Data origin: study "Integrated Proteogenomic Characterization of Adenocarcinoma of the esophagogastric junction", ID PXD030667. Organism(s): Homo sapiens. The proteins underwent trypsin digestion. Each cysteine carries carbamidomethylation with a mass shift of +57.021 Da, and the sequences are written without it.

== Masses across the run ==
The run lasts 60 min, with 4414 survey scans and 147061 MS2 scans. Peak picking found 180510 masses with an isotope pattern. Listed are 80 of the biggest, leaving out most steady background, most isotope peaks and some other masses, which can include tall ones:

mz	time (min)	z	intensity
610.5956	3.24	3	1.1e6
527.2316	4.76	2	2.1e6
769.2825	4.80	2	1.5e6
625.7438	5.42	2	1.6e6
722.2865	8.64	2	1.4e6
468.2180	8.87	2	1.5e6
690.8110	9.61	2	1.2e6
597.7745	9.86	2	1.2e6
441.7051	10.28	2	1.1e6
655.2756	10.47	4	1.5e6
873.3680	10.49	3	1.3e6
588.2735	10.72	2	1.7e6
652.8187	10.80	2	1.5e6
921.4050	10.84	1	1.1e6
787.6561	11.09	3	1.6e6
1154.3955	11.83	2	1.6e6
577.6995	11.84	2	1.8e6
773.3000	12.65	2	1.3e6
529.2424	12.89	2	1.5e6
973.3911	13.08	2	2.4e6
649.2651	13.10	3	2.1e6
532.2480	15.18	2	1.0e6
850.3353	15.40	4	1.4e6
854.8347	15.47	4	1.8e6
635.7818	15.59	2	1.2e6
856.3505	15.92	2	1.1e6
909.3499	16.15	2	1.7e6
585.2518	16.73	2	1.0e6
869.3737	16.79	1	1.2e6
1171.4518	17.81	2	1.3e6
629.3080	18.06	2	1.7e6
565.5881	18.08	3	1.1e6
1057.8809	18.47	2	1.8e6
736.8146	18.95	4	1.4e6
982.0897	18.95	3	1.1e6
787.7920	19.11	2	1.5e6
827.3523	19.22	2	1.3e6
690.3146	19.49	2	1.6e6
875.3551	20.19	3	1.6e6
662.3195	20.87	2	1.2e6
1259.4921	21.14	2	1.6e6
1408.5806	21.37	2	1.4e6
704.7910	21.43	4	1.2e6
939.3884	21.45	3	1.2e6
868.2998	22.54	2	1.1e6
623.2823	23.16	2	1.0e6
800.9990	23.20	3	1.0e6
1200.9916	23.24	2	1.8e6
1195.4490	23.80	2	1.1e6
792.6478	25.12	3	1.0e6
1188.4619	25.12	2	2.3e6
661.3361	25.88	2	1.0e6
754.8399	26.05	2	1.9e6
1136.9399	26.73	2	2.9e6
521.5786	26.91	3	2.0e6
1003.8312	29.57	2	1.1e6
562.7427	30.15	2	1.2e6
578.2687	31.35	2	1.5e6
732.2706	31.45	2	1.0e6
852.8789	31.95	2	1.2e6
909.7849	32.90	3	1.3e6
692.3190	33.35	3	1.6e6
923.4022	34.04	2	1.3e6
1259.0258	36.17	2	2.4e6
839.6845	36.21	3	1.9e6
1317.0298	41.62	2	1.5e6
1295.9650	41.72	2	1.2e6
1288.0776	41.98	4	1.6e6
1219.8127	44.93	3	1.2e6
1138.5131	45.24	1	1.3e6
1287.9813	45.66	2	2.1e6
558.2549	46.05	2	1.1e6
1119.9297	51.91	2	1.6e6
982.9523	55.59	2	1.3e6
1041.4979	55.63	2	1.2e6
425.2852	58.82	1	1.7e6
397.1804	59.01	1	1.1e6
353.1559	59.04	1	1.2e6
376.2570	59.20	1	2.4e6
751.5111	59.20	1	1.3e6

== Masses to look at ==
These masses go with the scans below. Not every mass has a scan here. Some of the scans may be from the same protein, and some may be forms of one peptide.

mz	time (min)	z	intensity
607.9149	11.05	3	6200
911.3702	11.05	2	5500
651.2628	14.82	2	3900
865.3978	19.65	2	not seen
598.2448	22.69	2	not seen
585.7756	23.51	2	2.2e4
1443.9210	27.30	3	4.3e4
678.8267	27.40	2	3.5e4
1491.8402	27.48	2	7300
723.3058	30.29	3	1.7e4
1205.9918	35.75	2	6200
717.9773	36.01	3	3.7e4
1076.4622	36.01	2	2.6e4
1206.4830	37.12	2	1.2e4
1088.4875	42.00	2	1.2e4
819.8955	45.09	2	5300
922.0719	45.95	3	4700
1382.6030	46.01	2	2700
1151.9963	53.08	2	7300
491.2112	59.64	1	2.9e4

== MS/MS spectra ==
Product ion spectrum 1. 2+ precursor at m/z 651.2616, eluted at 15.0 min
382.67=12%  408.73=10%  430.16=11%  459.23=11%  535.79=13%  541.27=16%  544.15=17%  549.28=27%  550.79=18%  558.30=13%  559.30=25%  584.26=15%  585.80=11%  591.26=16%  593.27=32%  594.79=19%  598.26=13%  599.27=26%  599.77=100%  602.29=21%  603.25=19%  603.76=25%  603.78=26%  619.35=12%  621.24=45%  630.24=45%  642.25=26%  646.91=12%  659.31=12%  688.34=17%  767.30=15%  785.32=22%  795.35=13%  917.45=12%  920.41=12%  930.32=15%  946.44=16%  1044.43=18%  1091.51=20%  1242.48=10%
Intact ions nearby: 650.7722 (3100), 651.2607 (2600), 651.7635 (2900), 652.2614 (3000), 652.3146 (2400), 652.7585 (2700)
Ranking:
1) QEMQEVQSS(ph)R (0.45)
2) QEMQEVQS(ph)SR (0.45)
Positional isomers that this scan does not fully resolve.
Source protein: Heterogeneous nuclear ribonucleoproteins A2/B1 (HNRNPA2B1, P22626)
Labelled peaks (top candidate): [(459.23, "y4-H3PO4"), (558.30, "y5-H3PO4"), (642.25, "p-H2O^2"), (767.30, "y6-H2O"), (785.32, "y6"), (946.44, "y8-H3PO4"), (1044.43, "y8")]

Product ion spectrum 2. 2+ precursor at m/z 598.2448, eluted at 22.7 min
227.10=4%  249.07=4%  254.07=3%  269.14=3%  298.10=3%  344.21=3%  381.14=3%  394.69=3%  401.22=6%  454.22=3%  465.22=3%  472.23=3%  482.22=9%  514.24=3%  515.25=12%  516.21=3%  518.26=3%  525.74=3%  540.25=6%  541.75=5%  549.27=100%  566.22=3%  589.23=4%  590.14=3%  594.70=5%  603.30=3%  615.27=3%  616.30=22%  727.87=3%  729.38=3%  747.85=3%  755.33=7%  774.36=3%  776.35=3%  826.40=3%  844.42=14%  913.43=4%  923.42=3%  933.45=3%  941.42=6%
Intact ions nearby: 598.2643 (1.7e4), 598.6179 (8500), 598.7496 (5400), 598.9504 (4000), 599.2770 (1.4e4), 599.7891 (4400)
Ranking:
1) S(ph)PSDLTNPER (0.80)
2) SPS(ph)DLTNPER (0.15)
Positional isomers that this scan does not fully resolve.
Source protein: 3',5'-cyclic-AMP phosphodiesterase 4C (PDE4C, Q08493)
Labelled peaks (top candidate): [(227.10, "internal-PE"), (401.22, "y3"), (482.22, "b5-H3PO4"), (515.25, "y4"), (549.27, "p-H3PO4^2"), (616.30, "y5"), (729.38, "y6"), (826.40, "y7-H2O"), (844.42, "y7"), (913.43, "y8-H2O"), (923.42, "b9-H3PO4")]

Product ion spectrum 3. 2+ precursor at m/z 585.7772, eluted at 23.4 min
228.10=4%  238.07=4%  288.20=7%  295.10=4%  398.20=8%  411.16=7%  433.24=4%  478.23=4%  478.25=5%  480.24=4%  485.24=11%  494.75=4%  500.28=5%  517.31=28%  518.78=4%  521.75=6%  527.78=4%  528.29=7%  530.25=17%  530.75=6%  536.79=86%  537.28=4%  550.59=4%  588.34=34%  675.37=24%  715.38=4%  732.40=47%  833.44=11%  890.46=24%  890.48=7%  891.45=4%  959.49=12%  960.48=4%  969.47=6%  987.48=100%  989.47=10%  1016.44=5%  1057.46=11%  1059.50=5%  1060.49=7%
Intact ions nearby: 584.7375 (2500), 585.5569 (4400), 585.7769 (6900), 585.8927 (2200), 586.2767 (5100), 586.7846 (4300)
Ranking:
1) LS(ph)GTGSAGATIR (0.99)
Source protein: Phosphoglucomutase-1 (PGM1, P36871)
Labelled peaks: [(288.20, "y2"), (398.20, "b5-H3PO4"), (480.24, "y11-H3PO4^2"), (485.24, "b6-H3PO4"), (500.28, "y5-NH3"), (517.31, "y5"), (536.79, "p-H3PO4^2"), (588.34, "y6"), (675.37, "y7"), (715.38, "y8-NH3"), (732.40, "y8"), (833.44, "y9"), (890.46, "y10"), (959.49, "y11-H3PO4"), (1057.46, "y11")]

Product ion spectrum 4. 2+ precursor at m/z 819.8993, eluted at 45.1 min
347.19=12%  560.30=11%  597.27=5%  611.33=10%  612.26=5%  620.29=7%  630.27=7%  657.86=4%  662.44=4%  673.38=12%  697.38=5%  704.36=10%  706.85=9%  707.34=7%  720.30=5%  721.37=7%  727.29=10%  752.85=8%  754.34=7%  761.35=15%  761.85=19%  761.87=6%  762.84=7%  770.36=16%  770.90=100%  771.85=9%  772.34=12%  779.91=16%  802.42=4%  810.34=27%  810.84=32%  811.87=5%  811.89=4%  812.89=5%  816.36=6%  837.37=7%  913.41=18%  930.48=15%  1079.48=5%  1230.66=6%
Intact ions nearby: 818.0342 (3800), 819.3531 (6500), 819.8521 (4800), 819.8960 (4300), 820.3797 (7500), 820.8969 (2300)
Ranking:
1) KGGS(ph)WIQEINVAEK (0.99)
Source protein: DNA-dependent protein kinase catalytic subunit (PRKDC, P78527)
Labelled peaks: [(347.19, "y3"), (560.30, "y5"), (597.27, "b10^2"), (611.33, "b6-H3PO4"), (673.38, "y6"), (706.85, "y13-H3PO4^2"), (770.90, "p-H3PO4^2"), (802.42, "y7"), (837.37, "b7"), (930.48, "y8"), (1079.48, "b9")]

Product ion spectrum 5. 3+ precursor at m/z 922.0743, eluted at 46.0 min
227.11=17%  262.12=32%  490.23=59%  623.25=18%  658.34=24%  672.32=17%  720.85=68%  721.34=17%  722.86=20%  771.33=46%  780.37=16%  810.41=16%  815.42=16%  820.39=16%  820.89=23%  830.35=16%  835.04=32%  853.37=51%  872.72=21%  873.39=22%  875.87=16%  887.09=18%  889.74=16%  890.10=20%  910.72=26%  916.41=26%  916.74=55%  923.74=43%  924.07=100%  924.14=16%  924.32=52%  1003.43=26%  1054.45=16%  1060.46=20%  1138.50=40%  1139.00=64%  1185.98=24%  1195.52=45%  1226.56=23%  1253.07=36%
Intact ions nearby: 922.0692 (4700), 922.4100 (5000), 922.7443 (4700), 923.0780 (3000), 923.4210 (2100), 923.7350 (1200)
Ranking:
1) FNIDGNNERPS(ph)PPPNVDYPLDGEK (0.90)
Source protein: Actin-related protein 10 (ACTR10, Q9NZ32)
Labelled peaks: [(262.12, "b2"), (490.23, "b4"), (658.34, "y6"), (672.32, "y12^2"), (720.85, "y13^2"), (916.41, "p-NH3^3"), (916.74, "p-NH3^3 iso1"), (1060.46, "b9"), (1195.52, "y21^2"), (1226.56, "b11-H3PO4")]

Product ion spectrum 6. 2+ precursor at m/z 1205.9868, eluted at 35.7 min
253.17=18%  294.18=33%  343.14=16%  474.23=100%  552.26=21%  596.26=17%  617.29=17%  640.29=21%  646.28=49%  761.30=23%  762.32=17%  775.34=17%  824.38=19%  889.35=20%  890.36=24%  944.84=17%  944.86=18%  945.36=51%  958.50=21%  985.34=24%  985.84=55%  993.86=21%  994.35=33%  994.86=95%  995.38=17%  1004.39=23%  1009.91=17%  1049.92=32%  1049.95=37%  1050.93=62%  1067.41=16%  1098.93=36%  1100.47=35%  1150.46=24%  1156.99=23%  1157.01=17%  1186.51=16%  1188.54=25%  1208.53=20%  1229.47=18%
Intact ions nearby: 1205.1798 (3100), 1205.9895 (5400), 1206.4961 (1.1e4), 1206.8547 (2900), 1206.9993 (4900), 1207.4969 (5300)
Ranking:
1) LTPLPEDNS(ph)M(ox)NVDQDGDPSDR (0.90)
Source protein: DNA-dependent protein kinase catalytic subunit (PRKDC, P78527)
Labelled peaks: [(294.18, "b3-H2O"), (474.23, "y4"), (646.28, "y6"), (761.30, "y7"), (889.35, "y8"), (944.86, "y17-H3PO4^2"), (985.34, "y17-NH3^2"), (985.84, "y17-NH3^2 iso1"), (993.86, "y17^2"), (994.35, "y17^2 iso1"), (1004.39, "y9"), (1049.95, "y19-H3PO4^2"), (1098.93, "y19^2"), (1100.47, "y20-H3PO4^2"), (1157.01, "p-H3PO4^2")]

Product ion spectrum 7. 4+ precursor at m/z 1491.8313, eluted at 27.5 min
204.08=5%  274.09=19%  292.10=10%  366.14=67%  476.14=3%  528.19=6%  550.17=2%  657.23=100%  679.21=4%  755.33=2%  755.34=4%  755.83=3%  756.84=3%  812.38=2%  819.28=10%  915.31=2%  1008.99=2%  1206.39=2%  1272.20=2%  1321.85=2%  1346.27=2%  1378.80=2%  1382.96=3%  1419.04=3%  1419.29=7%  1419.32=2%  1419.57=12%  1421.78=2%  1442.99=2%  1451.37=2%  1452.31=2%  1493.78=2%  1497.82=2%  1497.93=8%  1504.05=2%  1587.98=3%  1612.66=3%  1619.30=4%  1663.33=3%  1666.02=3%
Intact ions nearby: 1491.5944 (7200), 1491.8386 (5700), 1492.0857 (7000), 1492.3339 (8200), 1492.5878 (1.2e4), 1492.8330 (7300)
Ranking: not identified

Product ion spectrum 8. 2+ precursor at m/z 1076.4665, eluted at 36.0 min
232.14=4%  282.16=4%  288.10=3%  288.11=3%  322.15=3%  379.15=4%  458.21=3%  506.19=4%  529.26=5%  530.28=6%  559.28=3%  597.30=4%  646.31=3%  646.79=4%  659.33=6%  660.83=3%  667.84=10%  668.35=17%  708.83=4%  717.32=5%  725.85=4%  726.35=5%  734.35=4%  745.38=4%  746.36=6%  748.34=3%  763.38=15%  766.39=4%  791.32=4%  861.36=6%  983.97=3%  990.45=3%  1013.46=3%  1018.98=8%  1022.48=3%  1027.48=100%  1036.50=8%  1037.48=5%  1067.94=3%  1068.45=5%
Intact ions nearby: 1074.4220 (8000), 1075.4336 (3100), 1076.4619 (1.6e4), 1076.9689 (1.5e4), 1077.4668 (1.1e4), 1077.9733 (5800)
Ranking:
1) SSMAEVDAAMAARPHS(ph)IDGR (0.90)
Source protein: Heterogeneous nuclear ribonucleoproteins A2/B1 (HNRNPA2B1, P22626)
Labelled peaks: [(232.14, "y2"), (288.10, "b3-H2O"), (506.19, "b5"), (529.26, "y5-H3PO4"), (667.84, "y13-H3PO4^2"), (763.38, "y7-H3PO4"), (791.32, "b8"), (861.36, "y7"), (983.97, "y19-H3PO4^2"), (1027.48, "p-H3PO4^2"), (1067.94, "p-NH3^2"), (1068.45, "p-NH3^2 iso1")]

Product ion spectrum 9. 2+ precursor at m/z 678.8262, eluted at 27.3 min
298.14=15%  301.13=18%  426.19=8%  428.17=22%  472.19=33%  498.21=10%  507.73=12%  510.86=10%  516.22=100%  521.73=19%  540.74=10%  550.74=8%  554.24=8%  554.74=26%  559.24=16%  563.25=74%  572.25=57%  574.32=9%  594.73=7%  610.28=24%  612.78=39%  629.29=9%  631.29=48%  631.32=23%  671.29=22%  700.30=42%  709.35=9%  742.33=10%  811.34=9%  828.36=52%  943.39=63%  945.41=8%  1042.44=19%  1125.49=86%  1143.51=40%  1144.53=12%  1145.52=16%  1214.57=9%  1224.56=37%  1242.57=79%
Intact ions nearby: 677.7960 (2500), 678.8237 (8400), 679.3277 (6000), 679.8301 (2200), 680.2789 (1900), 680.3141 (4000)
Ranking: none found

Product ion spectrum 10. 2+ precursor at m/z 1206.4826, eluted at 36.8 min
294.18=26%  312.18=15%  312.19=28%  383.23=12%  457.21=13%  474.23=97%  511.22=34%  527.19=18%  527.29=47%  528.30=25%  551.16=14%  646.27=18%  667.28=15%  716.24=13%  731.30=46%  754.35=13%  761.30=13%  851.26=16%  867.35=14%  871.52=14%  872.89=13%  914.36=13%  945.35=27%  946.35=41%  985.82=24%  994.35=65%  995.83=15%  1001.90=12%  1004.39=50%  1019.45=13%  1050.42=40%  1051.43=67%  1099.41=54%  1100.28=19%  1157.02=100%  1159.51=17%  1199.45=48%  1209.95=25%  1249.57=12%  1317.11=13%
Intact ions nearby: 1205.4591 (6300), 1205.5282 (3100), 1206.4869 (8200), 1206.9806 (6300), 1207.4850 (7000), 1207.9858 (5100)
Against scan 6, this peptide measures about 0.99 Da heavier. Recurring here: that scan's y4, y6, y7 and y9. Moved by the same mass, divided by the ion's charge: scan 6's y17^2 to 994.35, y19^2 to 1099.41.
Ranking:
1) LTPLPEDN(deam)S(ph)M(ox)NVDQDGDPSDR (0.60)
2) LTPLPEDNS(ph)M(ox)N(deam)VDQDGDPSDR (0.25)
Source protein: DNA-dependent protein kinase catalytic subunit (PRKDC, P78527), if the peptide is right
Labelled peaks (top candidate): [(294.18, "b3-H2O"), (312.19, "b3"), (457.21, "y4-NH3"), (474.23, "y4"), (646.27, "y6"), (761.30, "y7"), (945.35, "y17-H3PO4^2"), (985.82, "y17-NH3^2"), (994.35, "y17^2"), (1001.90, "y18-H3PO4^2"), (1004.39, "y9"), (1050.42, "y19-H3PO4^2"), (1099.41, "y19^2")]

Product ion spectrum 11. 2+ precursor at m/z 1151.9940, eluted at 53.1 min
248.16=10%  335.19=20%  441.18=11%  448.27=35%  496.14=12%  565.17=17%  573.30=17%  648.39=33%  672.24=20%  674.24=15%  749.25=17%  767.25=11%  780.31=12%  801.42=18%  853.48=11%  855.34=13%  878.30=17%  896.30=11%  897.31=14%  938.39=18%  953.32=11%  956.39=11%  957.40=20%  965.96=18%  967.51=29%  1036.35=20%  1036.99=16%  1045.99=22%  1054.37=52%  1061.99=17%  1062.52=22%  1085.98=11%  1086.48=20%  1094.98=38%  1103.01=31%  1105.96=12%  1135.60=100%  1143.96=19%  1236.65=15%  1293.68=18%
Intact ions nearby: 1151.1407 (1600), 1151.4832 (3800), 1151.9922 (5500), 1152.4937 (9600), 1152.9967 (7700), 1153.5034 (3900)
Ranking:
1) S(ph)ESQEEMLQVFNVETHTSK (0.85)
Source protein: HEAT repeat-containing protein 1 (HEATR1, Q9H583)
Labelled peaks: [(335.19, "y3"), (573.30, "y5"), (672.24, "b6-H3PO4"), (801.42, "y7"), (1062.52, "y9"), (1103.01, "p-H3PO4^2")]

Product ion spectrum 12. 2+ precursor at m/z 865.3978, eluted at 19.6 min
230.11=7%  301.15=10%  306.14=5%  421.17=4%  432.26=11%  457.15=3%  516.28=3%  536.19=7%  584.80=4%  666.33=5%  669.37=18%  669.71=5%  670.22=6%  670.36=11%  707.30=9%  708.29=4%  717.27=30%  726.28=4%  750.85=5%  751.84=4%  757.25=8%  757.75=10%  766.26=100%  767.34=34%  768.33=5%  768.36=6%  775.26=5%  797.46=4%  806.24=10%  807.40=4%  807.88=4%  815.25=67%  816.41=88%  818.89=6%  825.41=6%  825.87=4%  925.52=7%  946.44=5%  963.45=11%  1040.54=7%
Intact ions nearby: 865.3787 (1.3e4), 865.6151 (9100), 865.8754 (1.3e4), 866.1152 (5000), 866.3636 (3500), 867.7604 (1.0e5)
Ranking:
1) TQAYQDQKPGT(ph)SGLR (0.85)
2) TQAYQDQKPGTS(ph)GLR (0.15)
Positional isomers that this scan does not fully resolve.
Source protein: Phosphoglucomutase-1 (PGM1, P36871)
Labelled peaks (top candidate): [(230.11, "b2"), (301.15, "b3"), (432.26, "y4"), (584.80, "y11-H3PO4^2"), (666.33, "y12-H3PO4^2"), (669.37, "y7-H3PO4"), (707.30, "b6"), (750.85, "y13^2"), (767.34, "y7"), (797.46, "y8-H3PO4"), (816.41, "p-H3PO4^2"), (925.52, "y9-H3PO4"), (963.45, "b8"), (1040.54, "y10-H3PO4")]

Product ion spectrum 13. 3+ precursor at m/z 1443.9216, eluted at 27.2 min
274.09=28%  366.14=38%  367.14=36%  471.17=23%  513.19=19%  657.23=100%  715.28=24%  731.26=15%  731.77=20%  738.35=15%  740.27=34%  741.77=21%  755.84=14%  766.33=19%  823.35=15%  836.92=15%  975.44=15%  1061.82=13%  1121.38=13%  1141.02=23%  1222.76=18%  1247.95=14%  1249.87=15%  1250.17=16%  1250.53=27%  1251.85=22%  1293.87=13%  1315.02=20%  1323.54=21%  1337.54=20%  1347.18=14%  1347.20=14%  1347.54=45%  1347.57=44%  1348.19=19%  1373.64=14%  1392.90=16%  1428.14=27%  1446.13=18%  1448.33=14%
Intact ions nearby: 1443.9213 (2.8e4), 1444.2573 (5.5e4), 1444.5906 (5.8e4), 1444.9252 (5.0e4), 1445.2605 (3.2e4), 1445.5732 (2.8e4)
Ranking: unassigned

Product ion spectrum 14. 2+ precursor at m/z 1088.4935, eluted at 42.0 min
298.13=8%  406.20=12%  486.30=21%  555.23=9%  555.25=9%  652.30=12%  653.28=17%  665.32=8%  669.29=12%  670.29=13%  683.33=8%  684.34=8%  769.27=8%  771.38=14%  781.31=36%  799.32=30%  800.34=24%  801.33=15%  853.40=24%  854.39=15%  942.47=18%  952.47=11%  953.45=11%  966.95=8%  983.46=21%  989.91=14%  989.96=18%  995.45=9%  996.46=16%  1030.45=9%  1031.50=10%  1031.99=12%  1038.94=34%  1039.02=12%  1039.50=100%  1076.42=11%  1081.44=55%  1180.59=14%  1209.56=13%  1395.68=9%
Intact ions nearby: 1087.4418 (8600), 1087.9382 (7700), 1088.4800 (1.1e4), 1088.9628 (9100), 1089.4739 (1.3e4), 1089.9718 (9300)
Ranking:
1) KS(ph)QDLESVQEVGGSYWQR (0.55)
Source protein: HEAT repeat-containing protein 1 (HEATR1, Q9H583), if the peptide is right
Labelled peaks: [(653.28, "b11-H2O^2"), (683.33, "b6-H3PO4"), (781.31, "b6"), (853.40, "y7"), (952.47, "y8"), (1039.50, "p-H3PO4^2"), (1209.56, "y10"), (1395.68, "y12")]

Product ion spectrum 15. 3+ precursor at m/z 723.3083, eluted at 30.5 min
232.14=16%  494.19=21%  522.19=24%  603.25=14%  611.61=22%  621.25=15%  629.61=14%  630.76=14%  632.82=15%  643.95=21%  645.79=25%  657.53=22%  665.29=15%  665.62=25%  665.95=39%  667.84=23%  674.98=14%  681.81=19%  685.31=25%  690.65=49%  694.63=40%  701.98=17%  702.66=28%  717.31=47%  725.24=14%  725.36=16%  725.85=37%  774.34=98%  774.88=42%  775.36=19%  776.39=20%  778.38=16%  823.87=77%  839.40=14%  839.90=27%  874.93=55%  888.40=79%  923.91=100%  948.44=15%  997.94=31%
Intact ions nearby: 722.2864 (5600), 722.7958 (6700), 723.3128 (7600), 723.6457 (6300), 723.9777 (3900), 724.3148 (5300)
Ranking:
1) SSM(ox)AEVDAAMAARPHS(ph)IDGR (0.90)
Source protein: Heterogeneous nuclear ribonucleoproteins A2/B1 (HNRNPA2B1, P22626)
Labelled peaks: [(232.14, "y2"), (494.19, "a5"), (522.19, "b5"), (621.25, "b6"), (645.79, "y11^2"), (665.29, "y18^3"), (665.62, "y18^3 iso1"), (665.95, "y18^3 iso2"), (667.84, "y13-H3PO4^2"), (690.65, "p-H3PO4^3"), (701.98, "p-CH4SO^3"), (717.31, "p-H2O^3"), (725.36, "y14-H3PO4^2"), (774.34, "y14^2"), (774.88, "y15-H3PO4^2"), (823.87, "y15^2"), (839.40, "y16-H3PO4^2"), (874.93, "y17-H3PO4^2"), (888.40, "y16^2"), (923.91, "y17^2")]

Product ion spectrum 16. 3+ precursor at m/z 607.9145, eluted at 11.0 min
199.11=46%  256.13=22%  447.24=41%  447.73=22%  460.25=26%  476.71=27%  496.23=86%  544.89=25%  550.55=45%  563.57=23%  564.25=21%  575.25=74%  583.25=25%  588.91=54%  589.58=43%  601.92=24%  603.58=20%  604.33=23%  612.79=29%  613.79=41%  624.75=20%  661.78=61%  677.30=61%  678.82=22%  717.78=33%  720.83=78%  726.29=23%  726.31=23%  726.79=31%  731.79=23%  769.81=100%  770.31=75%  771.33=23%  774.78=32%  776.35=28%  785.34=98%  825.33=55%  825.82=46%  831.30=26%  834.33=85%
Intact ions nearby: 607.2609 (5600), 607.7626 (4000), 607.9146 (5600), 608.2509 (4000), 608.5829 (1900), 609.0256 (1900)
Ranking:
1) GPESESEDHRAS(ph)GEVR (0.90)
Source protein: DNA-dependent protein kinase catalytic subunit (PRKDC, P78527)
Labelled peaks: [(256.13, "a3"), (447.24, "y8-H3PO4^2"), (460.25, "y4"), (496.23, "y8^2"), (575.25, "p-H3PO4^3"), (588.91, "y15^3"), (601.92, "p-H2O^3"), (612.79, "y11-H3PO4^2"), (661.78, "y11^2"), (677.30, "y12-H3PO4^2"), (717.78, "y12-NH3^2"), (720.83, "y13-H3PO4^2"), (769.81, "y13^2"), (774.78, "b14^2"), (785.34, "y14-H3PO4^2"), (825.33, "y14-H2O^2"), (825.82, "y14-NH3^2"), (831.30, "b8"), (834.33, "y14^2")]

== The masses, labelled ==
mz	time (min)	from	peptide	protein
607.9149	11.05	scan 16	GPESESEDHRAS(ph)GEVR	PRKDC
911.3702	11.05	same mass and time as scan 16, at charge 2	GPESESEDHRAS(ph)GEVR	PRKDC
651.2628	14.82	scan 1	QEMQEVQSS(ph)R (site uncertain)	HNRNPA2B1
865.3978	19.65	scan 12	TQAYQDQKPGT(ph)SGLR (site uncertain)	PGM1
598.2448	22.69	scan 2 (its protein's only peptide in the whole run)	S(ph)PSDLTNPER (site uncertain)	PDE4C (rests on one peptide)
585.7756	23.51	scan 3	LS(ph)GTGSAGATIR	PGM1
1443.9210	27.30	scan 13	unlabelled	-
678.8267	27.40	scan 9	unlabelled	-
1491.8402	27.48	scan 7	unlabelled	-
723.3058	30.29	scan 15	SSM(ox)AEVDAAMAARPHS(ph)IDGR	HNRNPA2B1
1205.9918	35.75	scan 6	LTPLPEDNS(ph)M(ox)NVDQDGDPSDR	PRKDC
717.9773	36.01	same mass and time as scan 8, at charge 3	SSMAEVDAAMAARPHS(ph)IDGR	HNRNPA2B1
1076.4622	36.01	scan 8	SSMAEVDAAMAARPHS(ph)IDGR	HNRNPA2B1
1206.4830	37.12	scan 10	LTPLPEDN(deam)S(ph)M(ox)NVDQDGDPSDR (uncertain)	PRKDC, if the peptide is right
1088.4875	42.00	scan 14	KS(ph)QDLESVQEVGGSYWQR (uncertain)	HEATR1, if the peptide is right
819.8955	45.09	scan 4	KGGS(ph)WIQEINVAEK	PRKDC
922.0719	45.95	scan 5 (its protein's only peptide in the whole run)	FNIDGNNERPS(ph)PPPNVDYPLDGEK	ACTR10 (rests on one peptide)
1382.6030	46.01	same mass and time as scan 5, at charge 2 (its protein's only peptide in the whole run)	FNIDGNNERPS(ph)PPPNVDYPLDGEK	ACTR10 (rests on one peptide)
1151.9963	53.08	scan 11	S(ph)ESQEEMLQVFNVETHTSK	HEATR1
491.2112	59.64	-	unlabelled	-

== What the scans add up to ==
- Scans 1, 8 and 15: 2 peptides of Heterogeneous nuclear ribonucleoproteins A2/B1 (HNRNPA2B1, P22626). These scans cover residues 70-89 and 191-200 of its 353 residues.
- Scans 3 and 12: 2 peptides of Phosphoglucomutase-1 (PGM1, P36871). These scans cover residues 9-23 and 504-515 of its 562 residues.
- Scans 4, 6 and 16: 3 peptides of DNA-dependent protein kinase catalytic subunit (PRKDC, P78527). These scans cover residues 500-515, 3197-3217 and 4023-4036 of its 4128 residues. Scan 10 may belong here too.